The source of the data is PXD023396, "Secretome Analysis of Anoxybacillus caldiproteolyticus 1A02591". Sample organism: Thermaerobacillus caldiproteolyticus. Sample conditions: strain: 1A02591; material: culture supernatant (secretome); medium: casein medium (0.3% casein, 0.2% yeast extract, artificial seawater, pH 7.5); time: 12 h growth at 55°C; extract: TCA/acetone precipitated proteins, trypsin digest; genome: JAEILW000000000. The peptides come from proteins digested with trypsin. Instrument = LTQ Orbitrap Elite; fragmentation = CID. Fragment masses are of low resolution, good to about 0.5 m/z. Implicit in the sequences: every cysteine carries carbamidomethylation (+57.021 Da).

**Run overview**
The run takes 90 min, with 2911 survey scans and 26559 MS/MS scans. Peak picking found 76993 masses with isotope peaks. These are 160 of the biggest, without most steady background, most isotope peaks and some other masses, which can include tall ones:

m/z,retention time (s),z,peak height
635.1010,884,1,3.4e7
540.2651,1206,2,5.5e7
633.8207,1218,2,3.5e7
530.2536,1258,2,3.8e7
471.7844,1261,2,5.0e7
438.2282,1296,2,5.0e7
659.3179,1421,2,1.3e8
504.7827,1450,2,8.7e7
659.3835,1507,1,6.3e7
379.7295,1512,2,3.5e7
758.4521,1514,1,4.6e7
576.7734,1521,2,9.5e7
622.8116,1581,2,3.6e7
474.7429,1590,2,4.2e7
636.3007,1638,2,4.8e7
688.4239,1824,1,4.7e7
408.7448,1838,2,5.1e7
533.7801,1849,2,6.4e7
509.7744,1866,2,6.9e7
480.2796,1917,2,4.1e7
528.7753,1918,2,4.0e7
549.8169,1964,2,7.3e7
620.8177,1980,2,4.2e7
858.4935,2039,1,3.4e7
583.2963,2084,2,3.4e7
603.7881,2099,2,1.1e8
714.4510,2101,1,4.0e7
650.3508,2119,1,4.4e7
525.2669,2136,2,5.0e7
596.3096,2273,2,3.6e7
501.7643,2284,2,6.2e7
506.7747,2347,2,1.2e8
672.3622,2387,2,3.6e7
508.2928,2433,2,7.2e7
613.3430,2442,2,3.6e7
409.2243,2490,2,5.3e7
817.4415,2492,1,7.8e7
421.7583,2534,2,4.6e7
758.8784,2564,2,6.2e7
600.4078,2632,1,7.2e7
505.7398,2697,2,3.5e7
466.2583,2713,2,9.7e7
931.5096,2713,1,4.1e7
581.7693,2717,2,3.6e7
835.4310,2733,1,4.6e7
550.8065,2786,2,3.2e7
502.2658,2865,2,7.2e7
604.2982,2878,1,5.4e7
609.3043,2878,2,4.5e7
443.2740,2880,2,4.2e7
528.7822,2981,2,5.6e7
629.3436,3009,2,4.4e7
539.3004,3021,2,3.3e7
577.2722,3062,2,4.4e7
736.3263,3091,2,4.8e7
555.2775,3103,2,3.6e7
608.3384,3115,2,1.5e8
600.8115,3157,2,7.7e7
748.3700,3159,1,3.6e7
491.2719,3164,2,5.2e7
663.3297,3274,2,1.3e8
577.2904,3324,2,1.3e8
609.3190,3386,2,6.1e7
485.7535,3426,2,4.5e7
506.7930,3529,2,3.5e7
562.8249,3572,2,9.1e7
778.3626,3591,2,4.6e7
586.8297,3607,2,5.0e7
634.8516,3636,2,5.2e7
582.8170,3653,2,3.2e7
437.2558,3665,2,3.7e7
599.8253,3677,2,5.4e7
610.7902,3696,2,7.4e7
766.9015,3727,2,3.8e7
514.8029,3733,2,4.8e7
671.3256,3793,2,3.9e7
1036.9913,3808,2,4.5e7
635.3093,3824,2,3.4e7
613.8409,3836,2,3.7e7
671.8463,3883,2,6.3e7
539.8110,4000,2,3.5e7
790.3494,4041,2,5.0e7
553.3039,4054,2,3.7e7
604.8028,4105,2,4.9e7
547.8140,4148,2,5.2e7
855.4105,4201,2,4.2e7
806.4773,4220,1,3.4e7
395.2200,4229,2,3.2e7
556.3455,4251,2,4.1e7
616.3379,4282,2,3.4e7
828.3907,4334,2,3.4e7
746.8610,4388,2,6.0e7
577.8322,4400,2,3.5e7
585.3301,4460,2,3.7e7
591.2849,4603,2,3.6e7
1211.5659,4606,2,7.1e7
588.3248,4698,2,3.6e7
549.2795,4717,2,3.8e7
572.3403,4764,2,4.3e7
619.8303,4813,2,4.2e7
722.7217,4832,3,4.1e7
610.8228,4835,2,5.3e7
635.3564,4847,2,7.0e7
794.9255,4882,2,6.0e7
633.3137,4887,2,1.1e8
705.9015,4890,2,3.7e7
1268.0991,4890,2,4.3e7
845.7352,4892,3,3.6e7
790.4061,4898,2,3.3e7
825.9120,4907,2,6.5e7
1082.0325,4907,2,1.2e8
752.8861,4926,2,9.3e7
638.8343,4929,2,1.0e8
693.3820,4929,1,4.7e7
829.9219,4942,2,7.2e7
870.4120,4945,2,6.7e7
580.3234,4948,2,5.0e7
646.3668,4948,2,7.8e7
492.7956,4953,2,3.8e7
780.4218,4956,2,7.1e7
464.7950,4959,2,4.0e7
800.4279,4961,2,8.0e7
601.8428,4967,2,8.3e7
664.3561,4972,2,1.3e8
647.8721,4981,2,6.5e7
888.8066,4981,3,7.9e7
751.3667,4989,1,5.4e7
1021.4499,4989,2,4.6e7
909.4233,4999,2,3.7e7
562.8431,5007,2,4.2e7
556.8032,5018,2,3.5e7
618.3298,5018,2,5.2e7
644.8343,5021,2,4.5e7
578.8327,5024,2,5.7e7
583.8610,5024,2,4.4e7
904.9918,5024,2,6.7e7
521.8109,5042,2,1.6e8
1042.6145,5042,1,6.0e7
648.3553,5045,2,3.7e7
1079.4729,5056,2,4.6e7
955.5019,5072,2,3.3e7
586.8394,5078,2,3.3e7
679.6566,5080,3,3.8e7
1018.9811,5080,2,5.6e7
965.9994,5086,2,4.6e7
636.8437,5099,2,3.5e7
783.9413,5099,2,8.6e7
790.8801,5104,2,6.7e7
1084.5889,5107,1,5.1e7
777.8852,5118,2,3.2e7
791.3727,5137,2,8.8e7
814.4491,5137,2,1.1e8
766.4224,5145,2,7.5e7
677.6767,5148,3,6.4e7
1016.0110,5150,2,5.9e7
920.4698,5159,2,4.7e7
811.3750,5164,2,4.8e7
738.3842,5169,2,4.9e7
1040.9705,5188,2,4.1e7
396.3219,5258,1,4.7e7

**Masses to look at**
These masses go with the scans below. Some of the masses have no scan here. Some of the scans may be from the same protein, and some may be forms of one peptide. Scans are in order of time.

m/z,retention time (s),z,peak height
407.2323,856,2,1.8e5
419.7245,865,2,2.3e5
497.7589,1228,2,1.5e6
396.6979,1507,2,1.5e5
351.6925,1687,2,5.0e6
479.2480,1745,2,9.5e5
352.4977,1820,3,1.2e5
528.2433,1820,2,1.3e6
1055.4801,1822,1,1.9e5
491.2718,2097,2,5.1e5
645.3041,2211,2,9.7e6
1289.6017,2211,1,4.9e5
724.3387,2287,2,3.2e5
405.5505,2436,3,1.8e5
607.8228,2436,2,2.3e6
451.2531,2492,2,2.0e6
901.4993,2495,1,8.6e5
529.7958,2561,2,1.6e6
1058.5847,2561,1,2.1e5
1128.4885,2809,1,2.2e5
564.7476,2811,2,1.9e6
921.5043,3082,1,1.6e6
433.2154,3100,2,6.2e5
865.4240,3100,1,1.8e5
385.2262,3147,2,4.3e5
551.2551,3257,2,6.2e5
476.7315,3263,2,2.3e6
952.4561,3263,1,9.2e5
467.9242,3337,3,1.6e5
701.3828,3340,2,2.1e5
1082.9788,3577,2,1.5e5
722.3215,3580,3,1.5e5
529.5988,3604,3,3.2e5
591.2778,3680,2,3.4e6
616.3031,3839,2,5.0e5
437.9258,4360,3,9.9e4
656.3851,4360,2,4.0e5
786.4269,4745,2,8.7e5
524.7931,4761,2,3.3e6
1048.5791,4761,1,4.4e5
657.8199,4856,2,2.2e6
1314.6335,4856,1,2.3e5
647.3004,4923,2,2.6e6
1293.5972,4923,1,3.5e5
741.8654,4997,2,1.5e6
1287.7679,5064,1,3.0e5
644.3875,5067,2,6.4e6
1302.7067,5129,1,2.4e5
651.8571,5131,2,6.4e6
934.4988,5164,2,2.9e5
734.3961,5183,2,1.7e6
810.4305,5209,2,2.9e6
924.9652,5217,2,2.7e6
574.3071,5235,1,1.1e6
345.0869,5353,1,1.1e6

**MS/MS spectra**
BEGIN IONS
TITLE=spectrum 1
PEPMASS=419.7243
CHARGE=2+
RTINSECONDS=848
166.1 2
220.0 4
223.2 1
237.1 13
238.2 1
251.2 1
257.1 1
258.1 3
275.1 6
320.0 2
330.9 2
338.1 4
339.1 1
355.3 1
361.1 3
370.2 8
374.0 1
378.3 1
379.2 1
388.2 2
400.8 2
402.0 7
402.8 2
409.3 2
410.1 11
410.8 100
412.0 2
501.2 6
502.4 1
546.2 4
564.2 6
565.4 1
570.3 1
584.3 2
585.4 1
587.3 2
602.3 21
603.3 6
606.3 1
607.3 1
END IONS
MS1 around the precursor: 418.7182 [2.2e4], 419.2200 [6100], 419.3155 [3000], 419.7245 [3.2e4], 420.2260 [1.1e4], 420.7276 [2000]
Putative IDs: {"VHTPEQK": "98%"}
Source protein: Proline--tRNA ligase (proS, A0A7W0BYY8, Thermaerobacillus caldiproteolyticus)
Annotation:
m/z 410.8: parent-H2O 2+
m/z 602.3: y5
m/z 237.1: b2
m/z 370.2: y6 2+
m/z 501.2: y4
m/z 275.1: y2
m/z 603.3: y5 M+1
m/z 564.2: b5
m/z 338.1: b3
m/z 546.2: b5-H2O
m/z 258.1: y2-NH3
m/z 361.1: y6-H2O 2+
m/z 320.0: b3-H2O
m/z 502.4: y4 M+1
m/z 565.4: b5 M+1

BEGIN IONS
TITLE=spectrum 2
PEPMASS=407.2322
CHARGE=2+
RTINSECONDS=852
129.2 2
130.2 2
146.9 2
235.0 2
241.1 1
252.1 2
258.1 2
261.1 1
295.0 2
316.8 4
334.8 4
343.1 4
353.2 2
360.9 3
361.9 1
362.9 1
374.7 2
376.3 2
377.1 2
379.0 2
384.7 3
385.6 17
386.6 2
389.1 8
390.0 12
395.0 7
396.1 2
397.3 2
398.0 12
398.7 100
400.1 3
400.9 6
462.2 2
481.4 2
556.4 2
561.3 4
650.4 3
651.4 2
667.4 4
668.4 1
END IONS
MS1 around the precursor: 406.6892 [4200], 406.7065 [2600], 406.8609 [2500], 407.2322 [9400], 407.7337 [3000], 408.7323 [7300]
Putative IDs: {"QERPGVK": "75%"}
Source protein: Proline--tRNA ligase (proS, A0A7W0BYY8, Thermaerobacillus caldiproteolyticus), if the peptide is right
Annotation:
m/z 398.7: parent-H2O 2+
m/z 650.4: b6-NH3
m/z 556.4: y5

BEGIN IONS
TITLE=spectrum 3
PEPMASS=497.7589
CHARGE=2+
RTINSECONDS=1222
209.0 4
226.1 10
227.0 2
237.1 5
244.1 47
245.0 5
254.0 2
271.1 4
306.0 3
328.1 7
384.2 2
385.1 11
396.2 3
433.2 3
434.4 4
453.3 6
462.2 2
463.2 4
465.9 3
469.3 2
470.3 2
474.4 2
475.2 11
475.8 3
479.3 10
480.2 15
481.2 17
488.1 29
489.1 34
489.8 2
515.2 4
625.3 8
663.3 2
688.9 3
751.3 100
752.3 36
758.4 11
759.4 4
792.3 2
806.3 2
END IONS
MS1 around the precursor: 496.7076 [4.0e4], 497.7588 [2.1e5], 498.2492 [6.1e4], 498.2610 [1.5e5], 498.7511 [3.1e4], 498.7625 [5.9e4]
Putative IDs: unidentified

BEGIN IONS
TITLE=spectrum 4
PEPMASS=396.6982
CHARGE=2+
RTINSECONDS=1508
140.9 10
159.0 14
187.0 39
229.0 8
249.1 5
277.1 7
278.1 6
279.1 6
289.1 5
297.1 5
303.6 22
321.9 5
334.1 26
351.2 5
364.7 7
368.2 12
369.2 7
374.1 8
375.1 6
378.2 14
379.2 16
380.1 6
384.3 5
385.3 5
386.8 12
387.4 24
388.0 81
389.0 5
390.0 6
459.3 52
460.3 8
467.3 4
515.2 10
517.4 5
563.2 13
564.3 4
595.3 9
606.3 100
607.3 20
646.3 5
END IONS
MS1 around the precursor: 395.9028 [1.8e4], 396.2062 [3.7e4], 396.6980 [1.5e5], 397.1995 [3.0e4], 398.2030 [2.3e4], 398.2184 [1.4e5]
Putative IDs: {"GEFPSQK": "65%"}
Source protein: Imidazoleglycerol-phosphate dehydratase (hisB, A0A7V9Z886, Thermaerobacillus caldiproteolyticus), if the peptide is right
Annotation:
m/z 606.3: y5
m/z 388.0: parent-H2O 2+
m/z 459.3: y4
m/z 187.0: b2
m/z 334.1: b3
m/z 303.6: y5 2+
m/z 607.3: y5 M+1
m/z 159.0: a2
m/z 368.2: y6 2+
m/z 460.3: y4 M+1
m/z 646.3: b6

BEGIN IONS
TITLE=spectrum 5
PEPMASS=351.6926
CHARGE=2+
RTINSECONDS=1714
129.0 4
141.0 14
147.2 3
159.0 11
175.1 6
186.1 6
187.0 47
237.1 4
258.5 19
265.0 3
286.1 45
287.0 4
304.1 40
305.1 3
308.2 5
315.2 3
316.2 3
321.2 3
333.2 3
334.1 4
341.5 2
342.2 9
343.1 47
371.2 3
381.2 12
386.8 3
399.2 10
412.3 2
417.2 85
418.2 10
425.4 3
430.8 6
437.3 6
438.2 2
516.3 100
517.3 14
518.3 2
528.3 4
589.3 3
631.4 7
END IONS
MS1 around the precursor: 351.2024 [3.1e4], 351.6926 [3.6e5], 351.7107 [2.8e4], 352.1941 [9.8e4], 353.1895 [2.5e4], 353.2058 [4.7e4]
Putative IDs: unidentified

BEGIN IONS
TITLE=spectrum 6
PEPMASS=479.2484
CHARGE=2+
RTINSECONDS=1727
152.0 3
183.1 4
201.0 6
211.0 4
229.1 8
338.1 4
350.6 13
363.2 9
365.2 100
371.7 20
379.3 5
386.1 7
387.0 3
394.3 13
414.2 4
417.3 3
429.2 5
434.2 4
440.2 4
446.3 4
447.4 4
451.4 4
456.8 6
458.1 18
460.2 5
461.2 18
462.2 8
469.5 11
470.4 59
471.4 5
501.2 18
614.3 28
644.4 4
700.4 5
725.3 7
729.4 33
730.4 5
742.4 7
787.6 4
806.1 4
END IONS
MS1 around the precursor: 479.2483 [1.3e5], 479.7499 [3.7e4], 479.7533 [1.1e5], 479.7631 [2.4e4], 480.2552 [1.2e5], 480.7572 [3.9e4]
Putative IDs: unassigned

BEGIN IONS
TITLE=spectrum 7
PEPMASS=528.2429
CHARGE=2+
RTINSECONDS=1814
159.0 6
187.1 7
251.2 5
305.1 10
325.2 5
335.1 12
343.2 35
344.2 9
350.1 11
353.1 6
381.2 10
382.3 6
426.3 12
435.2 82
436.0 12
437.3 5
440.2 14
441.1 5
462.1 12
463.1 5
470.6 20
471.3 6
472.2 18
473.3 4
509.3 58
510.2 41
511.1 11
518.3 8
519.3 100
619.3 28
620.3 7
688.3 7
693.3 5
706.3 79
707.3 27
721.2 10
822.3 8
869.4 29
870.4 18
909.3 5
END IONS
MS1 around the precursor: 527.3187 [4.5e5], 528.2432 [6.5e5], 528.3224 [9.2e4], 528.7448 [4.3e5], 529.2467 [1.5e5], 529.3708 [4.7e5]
Putative IDs: {"DAYSFHTSK": "99%"}
Source protein: Proline--tRNA ligase (proS, A0A7W0BYY8, Thermaerobacillus caldiproteolyticus)
Annotation:
m/z 519.3: parent-H2O 2+
m/z 435.2: y7 2+
m/z 706.3: y6
m/z 869.4: y7
m/z 619.3: y5
m/z 707.3: y6 M+1
m/z 470.6: y8 2+
m/z 870.4: y7 M+1
m/z 472.2: y4
m/z 335.1: y3
m/z 426.3: y7-H2O 2+
m/z 350.1: b3
m/z 721.2: b6
m/z 822.3: b7
m/z 620.3: y5 M+1
m/z 187.1: b2
m/z 688.3: y6-H2O
m/z 159.0: a2
m/z 437.3: b4
m/z 909.3: b8
m/z 693.3: a6
m/z 473.3: y4 M+1

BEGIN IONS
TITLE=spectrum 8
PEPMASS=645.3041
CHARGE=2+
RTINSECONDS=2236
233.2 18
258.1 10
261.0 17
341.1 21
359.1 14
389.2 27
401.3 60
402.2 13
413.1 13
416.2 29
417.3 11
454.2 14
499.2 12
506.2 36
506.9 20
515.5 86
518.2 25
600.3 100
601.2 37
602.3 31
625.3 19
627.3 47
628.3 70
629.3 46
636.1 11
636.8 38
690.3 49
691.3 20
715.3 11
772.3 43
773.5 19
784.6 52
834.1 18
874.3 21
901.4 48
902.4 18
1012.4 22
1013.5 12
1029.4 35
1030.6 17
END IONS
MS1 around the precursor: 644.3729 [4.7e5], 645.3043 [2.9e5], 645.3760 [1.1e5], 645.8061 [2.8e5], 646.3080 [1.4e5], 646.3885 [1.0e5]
Putative IDs: {"FIQEGDPSPDGK": "99%"}
Source protein: Proline--tRNA ligase (proS, A0A7W0BYY8, Thermaerobacillus caldiproteolyticus)
Annotation:
m/z 600.3: y6
m/z 515.5: y10 2+
m/z 690.3: b6
m/z 901.4: y9
m/z 772.3: y8
m/z 601.2: y6 M+1
m/z 1029.4: y10
m/z 416.2: y4
m/z 389.2: b3
m/z 518.2: b4
m/z 1012.4: y10-NH3
m/z 874.3: b8
m/z 691.3: b6 M+1
m/z 773.5: y8 M+1
m/z 233.2: a2
m/z 902.4: y9 M+1
m/z 261.0: b2
m/z 1030.6: y10 M+1
m/z 1013.5: y10-NH3 M+1
m/z 636.1: parent-H2O 2+
m/z 715.3: y7
m/z 417.3: y4 M+1

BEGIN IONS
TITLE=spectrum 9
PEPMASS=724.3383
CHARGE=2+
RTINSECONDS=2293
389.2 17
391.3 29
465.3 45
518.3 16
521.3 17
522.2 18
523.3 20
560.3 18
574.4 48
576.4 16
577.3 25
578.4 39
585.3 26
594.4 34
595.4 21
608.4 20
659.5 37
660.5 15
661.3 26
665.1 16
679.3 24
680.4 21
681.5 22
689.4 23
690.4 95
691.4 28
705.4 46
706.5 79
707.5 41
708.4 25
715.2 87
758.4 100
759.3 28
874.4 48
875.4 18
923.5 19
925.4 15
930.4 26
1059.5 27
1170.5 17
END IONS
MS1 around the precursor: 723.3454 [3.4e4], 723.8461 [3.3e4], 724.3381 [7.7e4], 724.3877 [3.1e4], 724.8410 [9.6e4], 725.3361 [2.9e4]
Relative to scan 8, the neutral mass is about 158.07 Da heavier. The peaks in common include scan 8's b3, b4, b6 and b8. Shifted by that mass, divided by the ion's charge: that scan's y4 to 574.4 (y6 here), y6 to 758.4 (y8 here), y8 to 930.4 (y10 here), y9 to 1059.5 (y11 here), y10 2+ to 594.4 (y12 2+ here).
Putative IDs: {"FIQEGDPSPDGKGT": "99%"}
Source protein: Proline--tRNA ligase (proS, A0A7W0BYY8, Thermaerobacillus caldiproteolyticus)
Annotation:
m/z 758.4: y8
m/z 690.4: b6
m/z 715.2: parent-H2O 2+
m/z 574.4: y6
m/z 874.4: b8
m/z 594.4: y12 2+
m/z 691.4: b6 M+1
m/z 759.3: y8 M+1
m/z 1059.5: y11
m/z 661.3: y7
m/z 930.4: y10
m/z 875.4: b8 M+1
m/z 521.3: y11-H2O 2+
m/z 389.2: b3
m/z 1170.5: y12-NH3
m/z 518.3: b4

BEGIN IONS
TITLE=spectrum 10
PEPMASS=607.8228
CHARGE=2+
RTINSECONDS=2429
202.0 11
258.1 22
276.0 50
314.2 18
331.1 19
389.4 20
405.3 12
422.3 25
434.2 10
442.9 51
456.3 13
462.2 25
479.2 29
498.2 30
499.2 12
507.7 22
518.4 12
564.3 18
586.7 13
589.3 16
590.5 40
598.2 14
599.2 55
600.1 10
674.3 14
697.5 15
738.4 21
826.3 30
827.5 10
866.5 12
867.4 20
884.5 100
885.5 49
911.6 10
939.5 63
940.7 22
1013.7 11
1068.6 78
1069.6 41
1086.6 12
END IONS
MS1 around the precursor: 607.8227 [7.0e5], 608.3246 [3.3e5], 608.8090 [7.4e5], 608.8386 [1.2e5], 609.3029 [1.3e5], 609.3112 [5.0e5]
Putative IDs: {"SNEPLRELEK": "99%"}
Source protein: Proline--tRNA ligase (proS, A0A7W0BYY8, Thermaerobacillus caldiproteolyticus)
Annotation:
m/z 884.5: y7
m/z 1068.6: b9
m/z 939.5: b8
m/z 599.2: parent-H2O 2+
m/z 442.9: y7 2+
m/z 276.0: y2
m/z 885.5: y7 M+1
m/z 1069.6: b9 M+1
m/z 826.3: b7
m/z 258.1: y2-H2O
m/z 940.7: b8 M+1
m/z 389.4: y3
m/z 331.1: b3
m/z 314.2: b3-NH3
m/z 564.3: y9 2+
m/z 697.5: b6
m/z 674.3: y5
m/z 866.5: y7-H2O
m/z 518.4: y4
m/z 202.0: b2
m/z 827.5: b7 M+1

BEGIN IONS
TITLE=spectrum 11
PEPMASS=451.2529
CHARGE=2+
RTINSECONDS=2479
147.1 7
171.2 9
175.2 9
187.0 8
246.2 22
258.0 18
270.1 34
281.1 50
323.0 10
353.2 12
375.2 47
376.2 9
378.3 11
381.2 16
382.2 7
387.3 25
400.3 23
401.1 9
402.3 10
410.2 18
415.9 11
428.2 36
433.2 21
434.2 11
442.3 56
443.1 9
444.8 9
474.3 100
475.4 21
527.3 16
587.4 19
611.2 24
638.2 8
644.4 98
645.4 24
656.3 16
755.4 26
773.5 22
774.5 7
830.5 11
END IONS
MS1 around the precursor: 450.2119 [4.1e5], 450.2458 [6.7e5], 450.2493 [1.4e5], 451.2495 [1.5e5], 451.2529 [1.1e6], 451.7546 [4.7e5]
Putative IDs: {"AGEGIVEVK": "99%"}
Source protein: Proline--tRNA ligase (proS, A0A7W0BYY8, Thermaerobacillus caldiproteolyticus)
Annotation:
m/z 474.3: y4
m/z 644.4: y6
m/z 442.3: parent-H2O 2+
m/z 375.2: y3
m/z 428.2: b5
m/z 755.4: b8
m/z 387.3: y7 2+
m/z 645.4: y6 M+1
m/z 400.3: a5
m/z 773.5: y7
m/z 246.2: y2
m/z 475.4: y4 M+1
m/z 587.4: y5
m/z 258.0: b3
m/z 410.2: b5-H2O
m/z 656.3: b7
m/z 527.3: b6
m/z 415.9: y8 2+
m/z 830.5: y8
m/z 323.0: y6 2+
m/z 376.2: y3 M+1
m/z 638.2: b7-H2O
m/z 774.5: y7 M+1
m/z 147.1: y1

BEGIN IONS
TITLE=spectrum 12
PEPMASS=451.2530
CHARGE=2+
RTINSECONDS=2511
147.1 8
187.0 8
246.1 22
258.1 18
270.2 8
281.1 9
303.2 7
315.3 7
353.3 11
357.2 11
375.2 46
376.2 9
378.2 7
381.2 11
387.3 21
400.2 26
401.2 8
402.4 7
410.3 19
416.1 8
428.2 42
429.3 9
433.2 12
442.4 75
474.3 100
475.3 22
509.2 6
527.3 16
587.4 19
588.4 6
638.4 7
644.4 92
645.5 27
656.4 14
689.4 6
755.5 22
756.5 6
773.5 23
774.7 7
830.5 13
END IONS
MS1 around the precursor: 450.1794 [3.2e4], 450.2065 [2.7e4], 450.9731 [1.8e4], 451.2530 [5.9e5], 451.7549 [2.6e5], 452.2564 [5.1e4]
The same precursor as scan 11. Shared peaks include scan 11's y3, y4, y5, y6, y7, y7 2+, y8 and y8 2+.
Putative IDs: {"AGEGIVEVK": "99%"}
Source protein: Proline--tRNA ligase (proS, A0A7W0BYY8, Thermaerobacillus caldiproteolyticus)
Annotation:
m/z 474.3: y4
m/z 644.4: y6
m/z 442.4: parent-H2O 2+
m/z 375.2: y3
m/z 428.2: b5
m/z 645.5: y6 M+1
m/z 400.2: a5
m/z 773.5: y7
m/z 755.5: b8
m/z 475.3: y4 M+1
m/z 246.1: y2
m/z 387.3: y7 2+
m/z 410.3: b5-H2O
m/z 587.4: y5
m/z 258.1: b3
m/z 527.3: b6
m/z 656.4: b7
m/z 830.5: y8
m/z 357.2: y3-H2O
m/z 376.2: y3 M+1
m/z 429.3: b5 M+1
m/z 416.1: y8 2+
m/z 147.1: y1
m/z 315.3: b4
m/z 638.4: b7-H2O
m/z 509.2: b6-H2O
m/z 588.4: y5 M+1

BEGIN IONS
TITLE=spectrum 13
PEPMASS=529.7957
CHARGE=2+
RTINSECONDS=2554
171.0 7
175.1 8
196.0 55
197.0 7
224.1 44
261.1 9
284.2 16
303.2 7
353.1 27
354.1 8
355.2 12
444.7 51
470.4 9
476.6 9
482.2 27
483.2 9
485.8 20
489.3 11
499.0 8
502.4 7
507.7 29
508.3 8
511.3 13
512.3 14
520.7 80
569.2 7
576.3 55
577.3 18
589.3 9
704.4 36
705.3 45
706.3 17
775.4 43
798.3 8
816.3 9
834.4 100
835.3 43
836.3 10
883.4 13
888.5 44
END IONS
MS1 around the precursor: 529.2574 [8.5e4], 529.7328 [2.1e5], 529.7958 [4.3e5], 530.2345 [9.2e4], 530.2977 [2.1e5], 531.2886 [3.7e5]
Putative IDs: {"AVIADSGAIGGK": "99%"}
Source protein: Proline--tRNA ligase (proS, A0A7W0BYY8, Thermaerobacillus caldiproteolyticus)
Annotation:
m/z 520.7: parent-H2O 2+
m/z 444.7: y10 2+
m/z 888.5: y10
m/z 775.4: y9
m/z 704.4: y8
m/z 284.2: b3
m/z 355.2: b4
m/z 589.3: y7
m/z 261.1: y3
m/z 470.4: b5
m/z 798.3: b9
m/z 502.4: y6
m/z 171.0: b2

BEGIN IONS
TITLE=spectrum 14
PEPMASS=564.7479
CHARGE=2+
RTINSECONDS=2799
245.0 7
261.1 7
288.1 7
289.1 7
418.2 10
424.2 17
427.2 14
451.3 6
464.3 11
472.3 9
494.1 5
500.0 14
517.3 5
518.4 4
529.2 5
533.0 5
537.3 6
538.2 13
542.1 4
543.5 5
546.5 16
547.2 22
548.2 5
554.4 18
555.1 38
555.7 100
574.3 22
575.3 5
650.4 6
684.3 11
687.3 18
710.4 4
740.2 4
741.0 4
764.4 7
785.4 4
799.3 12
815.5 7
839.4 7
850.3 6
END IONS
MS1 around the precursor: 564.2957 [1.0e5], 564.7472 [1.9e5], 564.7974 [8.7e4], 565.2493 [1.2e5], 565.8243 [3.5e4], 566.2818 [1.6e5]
Putative IDs: {"ESLDEMYNK": "98%"}
Source protein: Proline--tRNA ligase (proS, A0A7W0BYY8, Thermaerobacillus caldiproteolyticus)
Annotation:
m/z 555.7: parent-H2O 2+
m/z 555.1: y4
m/z 574.3: b5
m/z 687.3: b6-H2O
m/z 424.2: y3
m/z 427.2: b4-H2O
m/z 538.2: y4-NH3
m/z 799.3: y6
m/z 684.3: y5
m/z 261.1: y2
m/z 850.3: b7-H2O
m/z 537.3: y4-H2O
m/z 575.3: b5 M+1

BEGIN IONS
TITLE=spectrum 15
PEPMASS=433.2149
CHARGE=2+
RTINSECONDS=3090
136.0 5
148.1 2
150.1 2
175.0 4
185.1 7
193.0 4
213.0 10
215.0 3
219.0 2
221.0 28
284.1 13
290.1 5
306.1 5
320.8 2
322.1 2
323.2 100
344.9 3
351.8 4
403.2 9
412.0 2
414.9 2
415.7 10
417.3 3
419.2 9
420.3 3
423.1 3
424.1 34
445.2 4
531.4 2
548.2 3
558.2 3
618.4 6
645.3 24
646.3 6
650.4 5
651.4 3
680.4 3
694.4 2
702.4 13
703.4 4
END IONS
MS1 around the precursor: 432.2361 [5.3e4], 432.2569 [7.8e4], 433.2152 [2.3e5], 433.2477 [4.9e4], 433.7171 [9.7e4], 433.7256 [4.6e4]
Putative IDs: {"YGPELMR": "99%"}
Source protein: Proline--tRNA ligase (proS, A0A7W0BYY8, Thermaerobacillus caldiproteolyticus)
Annotation:
m/z 323.2: y5 2+
m/z 424.1: parent-H2O 2+
m/z 221.0: b2
m/z 645.3: y5
m/z 702.4: y6
m/z 419.2: y3
m/z 646.3: y5 M+1
m/z 290.1: a3
m/z 306.1: y2
m/z 703.4: y6 M+1
m/z 351.8: y6 2+
m/z 175.0: y1
m/z 193.0: a2
m/z 548.2: y4
m/z 420.3: y3 M+1

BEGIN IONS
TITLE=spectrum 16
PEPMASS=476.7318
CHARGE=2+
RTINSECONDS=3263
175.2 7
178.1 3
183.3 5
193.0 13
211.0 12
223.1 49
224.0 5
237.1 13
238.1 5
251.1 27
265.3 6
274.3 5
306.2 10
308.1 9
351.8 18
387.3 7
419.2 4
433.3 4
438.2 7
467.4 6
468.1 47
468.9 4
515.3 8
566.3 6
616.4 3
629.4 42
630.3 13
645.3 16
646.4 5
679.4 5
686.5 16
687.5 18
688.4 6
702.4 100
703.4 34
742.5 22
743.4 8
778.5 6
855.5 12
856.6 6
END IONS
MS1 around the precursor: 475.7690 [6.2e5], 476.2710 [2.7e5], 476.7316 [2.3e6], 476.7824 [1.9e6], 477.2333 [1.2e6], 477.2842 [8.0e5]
Compared with scan 15, the neutral mass is about 87.03 Da heavier. Recurring here: scan 15's y1, y2, y3, y5, y6 and y6 2+. Moved by the same mass: scan 15's b2 to 308.1 (b3 here).
Putative IDs: {"SYGPELMR": "99%"}
Source protein: Proline--tRNA ligase (proS, A0A7W0BYY8, Thermaerobacillus caldiproteolyticus)
Annotation:
m/z 702.4: y6
m/z 223.1: a2
m/z 468.1: parent-H2O 2+
m/z 629.4: b6-H2O
m/z 703.4: y6 M+1
m/z 251.1: b2
m/z 351.8: y6 2+
m/z 645.3: y5
m/z 630.3: b6-H2O M+1
m/z 306.2: y2
m/z 308.1: b3
m/z 175.2: y1
m/z 387.3: b4-H2O
m/z 778.5: b7
m/z 646.4: y5 M+1
m/z 433.3: y7 2+
m/z 419.2: y3

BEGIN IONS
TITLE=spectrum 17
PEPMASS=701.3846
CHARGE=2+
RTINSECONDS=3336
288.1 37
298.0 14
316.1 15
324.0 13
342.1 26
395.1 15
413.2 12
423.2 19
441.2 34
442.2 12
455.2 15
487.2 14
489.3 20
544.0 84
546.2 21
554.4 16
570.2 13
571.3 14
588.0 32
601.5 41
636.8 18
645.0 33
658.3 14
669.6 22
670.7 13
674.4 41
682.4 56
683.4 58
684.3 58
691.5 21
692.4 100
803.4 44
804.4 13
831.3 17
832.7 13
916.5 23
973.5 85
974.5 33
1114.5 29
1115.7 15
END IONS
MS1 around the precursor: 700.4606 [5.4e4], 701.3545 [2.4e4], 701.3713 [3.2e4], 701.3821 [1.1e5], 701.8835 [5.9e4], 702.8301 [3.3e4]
Putative IDs: {"LSDIGLEKEEIR": "99%"}
Source protein: long-chain-alcohol dehydrogenase (HNR31_001229, A0A7V9Z5K8, Thermaerobacillus caldiproteolyticus)
Annotation:
m/z 692.4: parent-H2O 2+
m/z 973.5: y8
m/z 544.0: y9 2+
m/z 803.4: y6
m/z 601.5: y10 2+
m/z 674.4: y5
m/z 288.1: a3 or y2
m/z 974.5: y8 M+1
m/z 645.0: y11 2+
m/z 1114.5: b10
m/z 916.5: y7
m/z 546.2: y4
m/z 316.1: b3
m/z 298.0: b3-H2O
m/z 571.3: a6
m/z 487.2: y8 2+
m/z 804.4: y6 M+1

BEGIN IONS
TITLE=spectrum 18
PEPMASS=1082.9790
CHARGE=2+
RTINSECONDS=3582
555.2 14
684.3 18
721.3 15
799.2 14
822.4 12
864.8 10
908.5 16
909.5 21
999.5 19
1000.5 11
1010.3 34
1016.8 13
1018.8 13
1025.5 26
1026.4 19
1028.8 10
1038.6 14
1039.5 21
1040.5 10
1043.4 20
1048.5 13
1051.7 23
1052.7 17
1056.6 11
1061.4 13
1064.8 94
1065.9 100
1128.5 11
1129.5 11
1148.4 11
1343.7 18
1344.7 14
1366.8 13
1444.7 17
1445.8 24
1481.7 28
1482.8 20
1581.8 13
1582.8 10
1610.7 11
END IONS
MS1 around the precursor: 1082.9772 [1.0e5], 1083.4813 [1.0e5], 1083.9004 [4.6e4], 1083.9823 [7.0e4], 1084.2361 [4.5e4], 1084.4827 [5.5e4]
Relative to scan 14, the neutral mass is about 1036.46 Da heavier. The peaks in common include that scan's y4, y5 and y6. Shifted by that mass: scan 14's b5 to 1610.7 (b14 here).
Putative IDs: {"DAYSFHTSKESLDEMYNK": "99%"}
Source protein: Proline--tRNA ligase (proS, A0A7W0BYY8, Thermaerobacillus caldiproteolyticus)
Annotation:
m/z 1010.3: b17 2+
m/z 1481.7: b13
m/z 1025.5: y17 2+
m/z 909.5: b8
m/z 1482.8: b13 M+1
m/z 999.5: y8
m/z 1343.7: y11
m/z 684.3: y5
m/z 1444.7: y12
m/z 908.5: y15 2+
m/z 721.3: b6
m/z 799.2: y6
m/z 555.2: y4
m/z 1344.7: y11 M+1
m/z 1581.8: y13
m/z 822.4: b7
m/z 1610.7: b14
m/z 1000.5: y8 M+1
m/z 1148.4: b10-H2O
m/z 1128.5: y9
m/z 864.8: y14 2+
m/z 1582.8: y13 M+1

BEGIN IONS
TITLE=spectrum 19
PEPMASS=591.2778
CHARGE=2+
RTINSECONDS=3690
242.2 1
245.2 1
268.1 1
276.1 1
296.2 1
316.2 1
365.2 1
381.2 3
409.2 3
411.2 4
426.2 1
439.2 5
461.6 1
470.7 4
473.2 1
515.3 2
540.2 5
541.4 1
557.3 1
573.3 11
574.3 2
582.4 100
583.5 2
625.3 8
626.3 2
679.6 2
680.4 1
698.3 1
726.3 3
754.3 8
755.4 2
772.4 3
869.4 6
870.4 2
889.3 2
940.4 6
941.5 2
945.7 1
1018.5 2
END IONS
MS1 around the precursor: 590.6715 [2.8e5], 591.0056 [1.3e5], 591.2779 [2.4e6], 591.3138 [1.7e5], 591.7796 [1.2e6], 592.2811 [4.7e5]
Putative IDs: {"QLADEWYEK": "99%"}
Source protein: Proline--tRNA ligase (proS, A0A7W0BYY8, Thermaerobacillus caldiproteolyticus)
Annotation:
m/z 582.4: parent-H2O 2+
m/z 625.3: y4
m/z 754.3: y5
m/z 869.4: y6
m/z 940.4: y7
m/z 439.2: y3
m/z 540.2: b5-NH3
m/z 411.2: b4-NH3
m/z 470.7: y7 2+
m/z 726.3: b6-NH3
m/z 755.4: y5 M+1
m/z 626.3: y4 M+1
m/z 941.5: y7 M+1
m/z 870.4: y6 M+1
m/z 541.4: b5-NH3 M+1
m/z 276.1: y2

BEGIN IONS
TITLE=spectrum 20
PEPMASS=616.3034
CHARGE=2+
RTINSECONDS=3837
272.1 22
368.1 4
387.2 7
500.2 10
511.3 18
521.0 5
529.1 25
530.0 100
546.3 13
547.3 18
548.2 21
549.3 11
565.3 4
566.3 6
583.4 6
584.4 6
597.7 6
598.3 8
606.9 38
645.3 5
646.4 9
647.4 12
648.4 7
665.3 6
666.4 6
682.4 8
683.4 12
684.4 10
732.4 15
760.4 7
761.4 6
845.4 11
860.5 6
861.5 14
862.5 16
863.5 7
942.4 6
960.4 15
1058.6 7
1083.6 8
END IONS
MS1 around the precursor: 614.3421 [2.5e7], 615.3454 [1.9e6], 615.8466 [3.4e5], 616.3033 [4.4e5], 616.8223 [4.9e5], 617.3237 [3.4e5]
Putative IDs: {"ALDEATMIDPR": "90%"}
Source protein: Imidazoleglycerol-phosphate dehydratase (hisB, A0A7V9Z886, Thermaerobacillus caldiproteolyticus)
Annotation:
m/z 606.9: parent-H2O 2+
m/z 272.1: y2 or a3
m/z 960.4: b9
m/z 732.4: y6 or b7
m/z 845.4: b8
m/z 500.2: b5 or y4
m/z 387.2: y3
m/z 942.4: b9-H2O
m/z 583.4: b6-H2O

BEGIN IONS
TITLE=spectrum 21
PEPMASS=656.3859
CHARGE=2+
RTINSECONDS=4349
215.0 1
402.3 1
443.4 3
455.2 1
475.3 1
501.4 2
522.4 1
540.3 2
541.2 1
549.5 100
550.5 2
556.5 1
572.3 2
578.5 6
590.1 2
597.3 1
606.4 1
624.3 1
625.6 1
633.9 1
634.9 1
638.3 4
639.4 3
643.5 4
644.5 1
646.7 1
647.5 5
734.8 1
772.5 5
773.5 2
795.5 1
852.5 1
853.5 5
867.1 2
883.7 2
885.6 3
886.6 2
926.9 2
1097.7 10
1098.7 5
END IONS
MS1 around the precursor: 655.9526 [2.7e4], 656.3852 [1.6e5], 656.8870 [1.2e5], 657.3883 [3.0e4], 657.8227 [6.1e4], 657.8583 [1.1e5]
Putative IDs: {"TLPDIEAAVVKR": "99%"}
Source protein: D-amino peptidase (HNR31_002939, A0A7W0C0X7, Thermaerobacillus caldiproteolyticus)
Annotation:
m/z 549.5: y10 2+
m/z 1097.7: y10
m/z 1098.7: y10 M+1
m/z 772.5: y7
m/z 647.5: parent-H2O 2+
m/z 643.5: y6
m/z 443.4: y8 2+
m/z 885.6: y8
m/z 572.3: y5
m/z 501.4: y4
m/z 773.5: y7 M+1
m/z 886.6: y8 M+1
m/z 402.3: y3
m/z 644.5: y6 M+1

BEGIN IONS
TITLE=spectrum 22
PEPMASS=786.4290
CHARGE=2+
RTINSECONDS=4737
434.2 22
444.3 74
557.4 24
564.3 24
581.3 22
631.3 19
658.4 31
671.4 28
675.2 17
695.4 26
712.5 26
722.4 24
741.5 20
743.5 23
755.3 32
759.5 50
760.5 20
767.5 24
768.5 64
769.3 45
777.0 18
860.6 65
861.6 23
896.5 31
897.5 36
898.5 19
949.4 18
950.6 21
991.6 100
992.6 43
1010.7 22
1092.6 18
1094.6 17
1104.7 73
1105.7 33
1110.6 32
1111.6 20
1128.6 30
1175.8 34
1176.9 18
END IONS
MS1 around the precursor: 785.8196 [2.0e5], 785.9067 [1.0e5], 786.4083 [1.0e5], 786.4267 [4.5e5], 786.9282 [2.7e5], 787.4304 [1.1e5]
Putative IDs: {"GPNQALMTTTLPTVK": "99%"}
Source protein: D-amino peptidase (HNR31_002939, A0A7W0C0X7, Thermaerobacillus caldiproteolyticus)
Annotation:
m/z 991.6: y9
m/z 444.3: y4
m/z 1104.7: y10
m/z 860.6: y8
m/z 759.5: y7
m/z 992.6: y9 M+1
m/z 1175.8: y11
m/z 1105.7: y10 M+1
m/z 1110.6: b11-H2O
m/z 896.5: b9-H2O
m/z 658.4: y6
m/z 1128.6: b11
m/z 712.5: b7
m/z 695.4: b7-NH3
m/z 557.4: y5
m/z 564.3: b6-NH3
m/z 861.6: y8 M+1
m/z 581.3: b6
m/z 741.5: y7-H2O
m/z 760.5: y7 M+1
m/z 1176.9: y11 M+1

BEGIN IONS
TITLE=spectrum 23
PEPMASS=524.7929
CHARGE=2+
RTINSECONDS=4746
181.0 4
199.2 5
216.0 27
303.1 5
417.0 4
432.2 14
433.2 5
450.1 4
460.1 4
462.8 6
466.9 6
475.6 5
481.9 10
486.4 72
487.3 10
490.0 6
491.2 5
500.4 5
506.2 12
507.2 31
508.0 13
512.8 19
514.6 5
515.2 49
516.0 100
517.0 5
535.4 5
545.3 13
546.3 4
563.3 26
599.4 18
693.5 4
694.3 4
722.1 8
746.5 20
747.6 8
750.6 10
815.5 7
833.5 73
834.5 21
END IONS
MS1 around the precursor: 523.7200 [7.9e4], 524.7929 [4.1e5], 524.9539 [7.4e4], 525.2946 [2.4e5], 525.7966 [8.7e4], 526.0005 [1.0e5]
Putative IDs: {"SQSFIPTLR": "99%"}
Source protein: Proline--tRNA ligase (proS, A0A7W0BYY8, Thermaerobacillus caldiproteolyticus)
Annotation:
m/z 516.0: parent-H2O 2+
m/z 833.5: y7
m/z 486.4: y4
m/z 216.0: b2
m/z 563.3: b5
m/z 834.5: y7 M+1
m/z 746.5: y6
m/z 599.4: y5
m/z 432.2: b4-H2O
m/z 545.3: b5-H2O
m/z 487.3: y4 M+1
m/z 747.6: y6 M+1
m/z 815.5: y7-H2O
m/z 303.1: b3
m/z 199.2: b2-NH3
m/z 535.4: a5
m/z 450.1: b4

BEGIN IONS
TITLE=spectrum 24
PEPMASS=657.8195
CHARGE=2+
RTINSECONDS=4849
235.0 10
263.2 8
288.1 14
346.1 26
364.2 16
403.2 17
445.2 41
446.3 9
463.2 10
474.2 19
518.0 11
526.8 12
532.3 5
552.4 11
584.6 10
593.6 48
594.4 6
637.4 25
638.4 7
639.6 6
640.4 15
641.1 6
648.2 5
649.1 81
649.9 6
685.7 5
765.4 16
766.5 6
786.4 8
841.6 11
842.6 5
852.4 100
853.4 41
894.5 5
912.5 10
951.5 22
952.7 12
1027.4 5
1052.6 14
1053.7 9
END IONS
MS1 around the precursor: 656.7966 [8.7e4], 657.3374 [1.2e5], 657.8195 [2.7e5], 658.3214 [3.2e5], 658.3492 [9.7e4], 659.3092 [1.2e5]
Putative IDs: {"DFTVSQYADLR": "99%"}
Source protein: Proline--tRNA ligase (proS, A0A7W0BYY8, Thermaerobacillus caldiproteolyticus)
Annotation:
m/z 852.4: y7
m/z 649.1: parent-H2O 2+
m/z 445.2: b4-H2O
m/z 853.4: y7 M+1
m/z 346.1: b3-H2O
m/z 637.4: y5
m/z 951.5: y8
m/z 474.2: y4
m/z 403.2: y3
m/z 364.2: b3
m/z 765.4: y6
m/z 1052.6: y9
m/z 288.1: y2
m/z 526.8: y9 2+
m/z 952.7: y8 M+1
m/z 518.0: y9-H2O 2+
m/z 463.2: b4
m/z 912.5: b8
m/z 235.0: a2
m/z 446.3: b4-H2O M+1
m/z 1053.7: y9 M+1
m/z 263.2: b2
m/z 638.4: y5 M+1
m/z 766.5: y6 M+1
m/z 1027.4: b9
m/z 894.5: b8-H2O
m/z 532.3: b5-H2O

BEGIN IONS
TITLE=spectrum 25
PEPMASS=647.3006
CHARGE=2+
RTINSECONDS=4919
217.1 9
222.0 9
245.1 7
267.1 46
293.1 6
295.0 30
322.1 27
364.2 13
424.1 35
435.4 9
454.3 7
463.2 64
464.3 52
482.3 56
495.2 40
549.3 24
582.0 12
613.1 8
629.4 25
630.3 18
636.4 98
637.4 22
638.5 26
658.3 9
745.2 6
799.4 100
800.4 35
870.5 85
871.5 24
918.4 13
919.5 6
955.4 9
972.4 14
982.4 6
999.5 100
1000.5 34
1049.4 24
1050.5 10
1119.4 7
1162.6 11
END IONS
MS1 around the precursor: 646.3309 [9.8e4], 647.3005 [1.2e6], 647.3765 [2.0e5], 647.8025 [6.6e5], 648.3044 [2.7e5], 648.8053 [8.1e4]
Putative IDs: {"MYEAYSNIFR": "99%"}
Source protein: Proline--tRNA ligase (proS, A0A7W0BYY8, Thermaerobacillus caldiproteolyticus)
Annotation:
m/z 999.5: y8
m/z 799.4: y6
m/z 636.4: y5
m/z 870.5: y7
m/z 267.1: a2
m/z 495.2: b4
m/z 800.4: y6 M+1
m/z 424.1: b3
m/z 1000.5: y8 M+1
m/z 295.0: b2
m/z 322.1: y2
m/z 638.5: parent-H2O 2+
m/z 549.3: y4
m/z 871.5: y7 M+1
m/z 637.4: y5 M+1
m/z 972.4: b8
m/z 582.0: y9 2+
m/z 1162.6: y9
m/z 955.4: b8-NH3
m/z 435.4: y3
m/z 658.3: b5
m/z 1119.4: b9
m/z 982.4: y8-NH3
m/z 745.2: b6

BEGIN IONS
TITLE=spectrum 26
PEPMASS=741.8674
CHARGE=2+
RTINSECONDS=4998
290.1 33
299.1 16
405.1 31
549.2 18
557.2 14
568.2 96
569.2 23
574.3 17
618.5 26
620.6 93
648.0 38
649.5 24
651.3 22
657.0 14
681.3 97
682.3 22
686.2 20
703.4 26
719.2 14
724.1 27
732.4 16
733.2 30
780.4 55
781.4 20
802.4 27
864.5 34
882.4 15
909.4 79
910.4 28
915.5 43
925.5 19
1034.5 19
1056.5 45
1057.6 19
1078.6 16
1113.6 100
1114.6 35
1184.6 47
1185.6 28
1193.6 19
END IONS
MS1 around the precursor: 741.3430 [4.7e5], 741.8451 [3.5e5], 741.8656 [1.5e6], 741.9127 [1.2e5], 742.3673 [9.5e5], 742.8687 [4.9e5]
Putative IDs: {"LGQAGFEVLYDDR": "99%"}
Source protein: Proline--tRNA ligase (proS, A0A7W0BYY8, Thermaerobacillus caldiproteolyticus)
Annotation:
m/z 1113.6: y9
m/z 681.3: y5
m/z 568.2: y4
m/z 909.4: y7
m/z 780.4: y6
m/z 1184.6: y10
m/z 1056.5: y8
m/z 915.5: b9
m/z 1114.6: y9 M+1
m/z 290.1: y2
m/z 405.1: y3
m/z 733.2: parent-H2O 2+
m/z 910.4: y7 M+1
m/z 1185.6: y10 M+1
m/z 802.4: b8
m/z 703.4: b7
m/z 569.2: y4 M+1
m/z 682.3: y5 M+1
m/z 781.4: y6 M+1
m/z 1057.6: y8 M+1
m/z 1193.6: b11
m/z 574.3: b6
m/z 299.1: b3
m/z 1078.6: b10
m/z 657.0: y11 2+
m/z 557.2: b6-NH3 or y9 2+

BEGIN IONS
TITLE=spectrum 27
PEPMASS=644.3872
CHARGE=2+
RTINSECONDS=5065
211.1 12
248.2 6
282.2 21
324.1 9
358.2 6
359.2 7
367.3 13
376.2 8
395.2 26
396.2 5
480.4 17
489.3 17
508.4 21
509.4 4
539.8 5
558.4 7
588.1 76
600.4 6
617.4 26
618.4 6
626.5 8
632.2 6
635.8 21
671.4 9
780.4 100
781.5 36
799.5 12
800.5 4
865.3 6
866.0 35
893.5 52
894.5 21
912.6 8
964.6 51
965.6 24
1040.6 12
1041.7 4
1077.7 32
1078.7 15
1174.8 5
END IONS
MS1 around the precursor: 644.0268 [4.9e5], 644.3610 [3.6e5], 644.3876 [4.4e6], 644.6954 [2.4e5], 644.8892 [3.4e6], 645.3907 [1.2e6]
Putative IDs: {"LPLALYQIQTK": "99%"}
Source protein: Proline--tRNA ligase (proS, A0A7W0BYY8, Thermaerobacillus caldiproteolyticus)
Annotation:
m/z 780.4: y6
m/z 588.1: y10 2+
m/z 893.5: y7
m/z 964.6: y8
m/z 781.5: y6 M+1
m/z 1077.7: y9
m/z 395.2: b4
m/z 617.4: y5
m/z 965.6: y8 M+1
m/z 508.4: b5
m/z 489.3: y4
m/z 480.4: a5
m/z 1078.7: y9 M+1
m/z 367.3: a4
m/z 799.5: b7
m/z 1040.6: b9
m/z 211.1: b2
m/z 671.4: b6
m/z 324.1: b3
m/z 376.2: y3
m/z 912.6: b8
m/z 359.2: y3-NH3
m/z 618.4: y5 M+1
m/z 248.2: y2
m/z 600.4: y5-NH3
m/z 358.2: y3-H2O
m/z 396.2: b4 M+1
m/z 1174.8: y10
m/z 800.5: b7 M+1
m/z 1041.7: b9 M+1
m/z 509.4: b5 M+1

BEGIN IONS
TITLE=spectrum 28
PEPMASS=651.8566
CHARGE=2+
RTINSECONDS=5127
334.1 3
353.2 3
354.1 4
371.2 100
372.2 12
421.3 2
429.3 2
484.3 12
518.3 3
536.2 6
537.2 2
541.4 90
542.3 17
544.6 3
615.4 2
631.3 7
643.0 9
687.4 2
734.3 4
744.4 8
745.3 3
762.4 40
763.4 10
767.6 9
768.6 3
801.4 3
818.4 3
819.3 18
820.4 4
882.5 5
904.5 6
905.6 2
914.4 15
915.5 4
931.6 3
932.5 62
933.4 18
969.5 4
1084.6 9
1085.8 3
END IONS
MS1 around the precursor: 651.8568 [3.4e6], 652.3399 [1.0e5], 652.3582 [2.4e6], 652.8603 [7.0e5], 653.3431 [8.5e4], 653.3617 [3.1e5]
Putative IDs: {"FADSDLIGIPVR": "99%"}
Source protein: Proline--tRNA ligase (proS, A0A7W0BYY8, Thermaerobacillus caldiproteolyticus)
Annotation:
m/z 371.2: y3
m/z 541.4: y5
m/z 932.5: b9
m/z 762.4: b7
m/z 933.4: b9 M+1
m/z 819.3: b8
m/z 542.3: y5 M+1
m/z 914.4: b9-H2O
m/z 484.3: y4
m/z 372.2: y3 M+1
m/z 763.4: b7 M+1
m/z 1084.6: y10
m/z 643.0: parent-H2O 2+
m/z 767.6: y7
m/z 744.4: b7-H2O
m/z 631.3: b6-H2O
m/z 536.2: b5
m/z 904.5: a9
m/z 882.5: y8
m/z 820.4: b8 M+1
m/z 354.1: y3-NH3
m/z 734.3: a7
m/z 969.5: y9
m/z 801.4: b8-H2O
m/z 334.1: b3
m/z 768.6: y7 M+1
m/z 353.2: y3-H2O
m/z 518.3: b5-H2O
m/z 745.3: b7-H2O M+1
m/z 421.3: b4
m/z 537.2: b5 M+1

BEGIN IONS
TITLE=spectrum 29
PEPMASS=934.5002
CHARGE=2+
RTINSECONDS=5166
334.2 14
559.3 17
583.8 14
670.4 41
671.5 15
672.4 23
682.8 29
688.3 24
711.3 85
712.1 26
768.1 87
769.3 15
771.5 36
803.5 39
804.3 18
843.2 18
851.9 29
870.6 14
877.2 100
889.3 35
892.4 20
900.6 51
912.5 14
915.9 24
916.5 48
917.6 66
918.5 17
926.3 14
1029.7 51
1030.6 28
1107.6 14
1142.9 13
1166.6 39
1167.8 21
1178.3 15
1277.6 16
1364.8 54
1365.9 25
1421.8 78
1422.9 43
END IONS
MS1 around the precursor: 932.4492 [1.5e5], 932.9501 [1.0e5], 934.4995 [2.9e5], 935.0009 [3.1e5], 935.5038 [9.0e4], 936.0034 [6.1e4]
Putative IDs: {"DFALGPTHEEVITALVR": "99%"}
Source protein: Proline--tRNA ligase (proS, A0A7W0BYY8, Thermaerobacillus caldiproteolyticus)
Annotation:
m/z 877.2: y16 2+
m/z 768.1: y14 2+
m/z 711.3: y13 2+
m/z 1421.8: y13
m/z 1364.8: y12
m/z 900.6: y8
m/z 1029.7: y9
m/z 1422.9: y13 M+1
m/z 803.5: y15 2+
m/z 1166.6: y10
m/z 771.5: y7
m/z 682.8: y12 2+
m/z 1030.6: y9 M+1
m/z 1365.9: y12 M+1
m/z 672.4: y6
m/z 1167.8: y10 M+1
m/z 559.3: y5
m/z 583.8: y10 2+
m/z 334.2: b3

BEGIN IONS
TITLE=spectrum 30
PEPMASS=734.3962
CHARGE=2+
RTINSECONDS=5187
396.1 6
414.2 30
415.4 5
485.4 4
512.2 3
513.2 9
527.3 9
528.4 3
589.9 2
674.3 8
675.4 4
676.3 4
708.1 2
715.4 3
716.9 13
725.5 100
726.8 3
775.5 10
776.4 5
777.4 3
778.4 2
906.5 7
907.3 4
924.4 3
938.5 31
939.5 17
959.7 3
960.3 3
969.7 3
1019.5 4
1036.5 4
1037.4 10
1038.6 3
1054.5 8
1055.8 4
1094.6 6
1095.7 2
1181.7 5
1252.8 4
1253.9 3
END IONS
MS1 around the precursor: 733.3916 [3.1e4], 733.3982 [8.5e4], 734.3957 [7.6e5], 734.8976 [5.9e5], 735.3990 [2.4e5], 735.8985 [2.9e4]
Putative IDs: {"QSASGVYTFLPLGK": "99%"}
Source protein: Proline--tRNA ligase (proS, A0A7W0BYY8, Thermaerobacillus caldiproteolyticus)
Annotation:
m/z 725.5: parent-H2O 2+
m/z 938.5: y8
m/z 414.2: y4 or b5-NH3
m/z 939.5: y8 M+1
m/z 775.5: y7
m/z 1037.4: b10-NH3
m/z 513.2: b6-NH3
m/z 527.3: y5
m/z 1054.5: b10
m/z 674.3: y6
m/z 1094.6: y10
m/z 1181.7: y11
m/z 1036.5: b10-H2O
m/z 676.3: b7-NH3
m/z 1019.5: y9-H2O
m/z 528.4: y5 M+1
m/z 512.2: b6-H2O
m/z 1038.6: b10-NH3 M+1
m/z 924.4: b9-NH3
m/z 1095.7: y10 M+1

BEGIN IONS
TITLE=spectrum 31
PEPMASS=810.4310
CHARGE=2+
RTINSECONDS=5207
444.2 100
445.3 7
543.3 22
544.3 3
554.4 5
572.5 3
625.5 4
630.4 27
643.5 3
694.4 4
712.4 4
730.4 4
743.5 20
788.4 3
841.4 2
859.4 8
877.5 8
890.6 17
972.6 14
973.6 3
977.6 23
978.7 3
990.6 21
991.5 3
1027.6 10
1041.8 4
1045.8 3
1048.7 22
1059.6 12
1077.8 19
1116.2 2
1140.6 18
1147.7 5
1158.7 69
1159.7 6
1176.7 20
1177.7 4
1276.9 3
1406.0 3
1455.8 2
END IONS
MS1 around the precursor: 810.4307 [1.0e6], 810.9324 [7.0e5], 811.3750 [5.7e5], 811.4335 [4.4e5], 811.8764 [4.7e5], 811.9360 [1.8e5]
Putative IDs: {"TIEEVASFLSVPAEK": "99%"}
Source protein: Proline--tRNA ligase (proS, A0A7W0BYY8, Thermaerobacillus caldiproteolyticus)
Annotation:
m/z 444.2: y4
m/z 1158.7: b11-H2O
m/z 630.4: y6
m/z 977.6: y9
m/z 543.3: y5
m/z 1048.7: y10
m/z 990.6: b9
m/z 1176.7: b11
m/z 743.5: y7
m/z 1077.8: b10
m/z 890.6: y8
m/z 972.6: b9-H2O
m/z 1059.6: b10-H2O
m/z 859.4: b8-H2O
m/z 877.5: b8
m/z 1147.7: y11
m/z 554.4: b5-H2O
m/z 730.4: b7
m/z 1177.7: b11 M+1
m/z 694.4: y13-H2O 2+
m/z 712.4: b7-H2O
m/z 978.7: y9 M+1
m/z 991.5: b9 M+1
m/z 973.6: b9-H2O M+1
m/z 643.5: b6
m/z 572.5: b5
m/z 1455.8: b14-H2O

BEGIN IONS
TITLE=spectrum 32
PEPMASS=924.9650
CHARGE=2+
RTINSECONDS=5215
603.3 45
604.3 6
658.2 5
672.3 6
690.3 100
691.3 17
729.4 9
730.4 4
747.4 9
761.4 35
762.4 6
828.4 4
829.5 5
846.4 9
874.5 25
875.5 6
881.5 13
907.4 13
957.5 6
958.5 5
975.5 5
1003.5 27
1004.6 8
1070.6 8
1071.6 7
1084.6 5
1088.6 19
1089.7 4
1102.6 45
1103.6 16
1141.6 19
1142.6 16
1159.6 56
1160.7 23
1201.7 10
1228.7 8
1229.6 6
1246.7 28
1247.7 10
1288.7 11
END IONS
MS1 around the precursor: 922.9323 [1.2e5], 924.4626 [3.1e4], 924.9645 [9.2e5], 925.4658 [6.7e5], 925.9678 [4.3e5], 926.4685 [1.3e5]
Putative IDs: {"NLFDASVVELASPEETK": "99%"}
Source protein: Proline--tRNA ligase (proS, A0A7W0BYY8, Thermaerobacillus caldiproteolyticus)
Annotation:
m/z 690.3: y6
m/z 1159.6: b11
m/z 1102.6: y10
m/z 603.3: y5
m/z 761.4: y7
m/z 1246.7: b12
m/z 1003.5: y9
m/z 874.5: y8
m/z 1160.7: b11 M+1
m/z 1088.6: b10
m/z 1141.6: b11-H2O
m/z 691.3: y6 M+1
m/z 1103.6: y10 M+1
m/z 1288.7: y12
m/z 1201.7: y11
m/z 1247.7: b12 M+1
m/z 747.4: b7
m/z 729.4: b7-H2O
m/z 846.4: b8
m/z 1070.6: b10-H2O
m/z 1228.7: b12-H2O
m/z 1004.6: y9 M+1
m/z 762.4: y7 M+1
m/z 672.3: y6-H2O
m/z 604.3: y5 M+1
m/z 957.5: b9-H2O
m/z 875.5: y8 M+1
m/z 975.5: b9
m/z 829.5: b8-NH3
m/z 1084.6: y10-H2O
m/z 1089.7: b10 M+1
m/z 828.4: b8-H2O

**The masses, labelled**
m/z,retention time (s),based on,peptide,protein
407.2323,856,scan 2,QERPGVK (uncertain),"proS, if the peptide is right"
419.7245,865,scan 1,VHTPEQK,proS
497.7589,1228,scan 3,unknown,-
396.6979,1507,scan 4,GEFPSQK (uncertain),"hisB, if the peptide is right"
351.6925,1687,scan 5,unknown,-
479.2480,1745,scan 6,unknown,-
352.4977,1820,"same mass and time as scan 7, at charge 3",DAYSFHTSK,proS
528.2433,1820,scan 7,DAYSFHTSK,proS
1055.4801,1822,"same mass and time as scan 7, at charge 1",DAYSFHTSK,proS
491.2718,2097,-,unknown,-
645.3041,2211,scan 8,FIQEGDPSPDGK,proS
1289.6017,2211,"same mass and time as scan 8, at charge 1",FIQEGDPSPDGK,proS
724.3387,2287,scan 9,FIQEGDPSPDGKGT,proS
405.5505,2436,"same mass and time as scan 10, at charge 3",SNEPLRELEK,proS
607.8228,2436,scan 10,SNEPLRELEK,proS
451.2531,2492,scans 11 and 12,AGEGIVEVK,proS
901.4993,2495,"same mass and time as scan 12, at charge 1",AGEGIVEVK,proS
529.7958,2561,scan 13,AVIADSGAIGGK,proS
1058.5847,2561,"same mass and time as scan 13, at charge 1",AVIADSGAIGGK,proS
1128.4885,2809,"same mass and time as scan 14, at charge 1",ESLDEMYNK,proS
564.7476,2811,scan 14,ESLDEMYNK,proS
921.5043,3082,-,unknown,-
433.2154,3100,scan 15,YGPELMR,proS
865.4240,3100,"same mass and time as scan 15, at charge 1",YGPELMR,proS
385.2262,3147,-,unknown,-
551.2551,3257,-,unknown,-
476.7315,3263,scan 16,SYGPELMR,proS
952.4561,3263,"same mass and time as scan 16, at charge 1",SYGPELMR,proS
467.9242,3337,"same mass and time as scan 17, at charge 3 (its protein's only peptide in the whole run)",LSDIGLEKEEIR,long-chain-alcohol dehydrogenase (A0A7V9Z5K8) (rests on one peptide)
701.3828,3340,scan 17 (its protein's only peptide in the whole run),LSDIGLEKEEIR,long-chain-alcohol dehydrogenase (A0A7V9Z5K8) (rests on one peptide)
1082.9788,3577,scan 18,DAYSFHTSKESLDEMYNK,proS
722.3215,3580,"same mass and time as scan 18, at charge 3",DAYSFHTSKESLDEMYNK,proS
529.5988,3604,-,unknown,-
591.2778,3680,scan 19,QLADEWYEK,proS
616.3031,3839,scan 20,ALDEATMIDPR,hisB
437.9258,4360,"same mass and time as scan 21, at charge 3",TLPDIEAAVVKR,D-amino peptidase (A0A7W0C0X7)
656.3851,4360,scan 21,TLPDIEAAVVKR,D-amino peptidase (A0A7W0C0X7)
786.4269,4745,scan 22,GPNQALMTTTLPTVK,D-amino peptidase (A0A7W0C0X7)
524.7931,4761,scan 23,SQSFIPTLR,proS
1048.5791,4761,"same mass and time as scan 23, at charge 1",SQSFIPTLR,proS
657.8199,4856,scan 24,DFTVSQYADLR,proS
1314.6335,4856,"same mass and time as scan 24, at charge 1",DFTVSQYADLR,proS
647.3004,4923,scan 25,MYEAYSNIFR,proS
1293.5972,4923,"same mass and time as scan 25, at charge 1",MYEAYSNIFR,proS
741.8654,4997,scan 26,LGQAGFEVLYDDR,proS
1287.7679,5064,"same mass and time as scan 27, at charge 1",LPLALYQIQTK,proS
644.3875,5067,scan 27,LPLALYQIQTK,proS
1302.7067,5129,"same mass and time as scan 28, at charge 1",FADSDLIGIPVR,proS
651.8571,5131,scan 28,FADSDLIGIPVR,proS
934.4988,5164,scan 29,DFALGPTHEEVITALVR,proS
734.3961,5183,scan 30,QSASGVYTFLPLGK,proS
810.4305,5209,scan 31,TIEEVASFLSVPAEK,proS
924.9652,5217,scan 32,NLFDASVVELASPEETK,proS
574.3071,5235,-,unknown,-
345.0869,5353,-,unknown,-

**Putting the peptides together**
- Scans 1, 7, 8, 9, 10, 11, 12, 13, 14, 15, 16, 18, 19, 23, 24, 25, 26, 27, 28, 29, 30, 31 and 32: 22 peptides of Proline--tRNA ligase (proS, A0A7W0BYY8, Thermaerobacillus caldiproteolyticus). These scans cover residues 4-12, 34-47, 88-95, 103-119, 128-138, 159-186, 194-205, 245-276, 307-323, 375-399, 487-508, 516-527 and 534-542 of its 567 residues. Scan 2 may belong here too.
- Scans 21 and 22: 2 peptides of D-amino peptidase (HNR31_002939, A0A7W0C0X7, Thermaerobacillus caldiproteolyticus). These scans cover residues 166-177 and 227-241 of its 282 residues.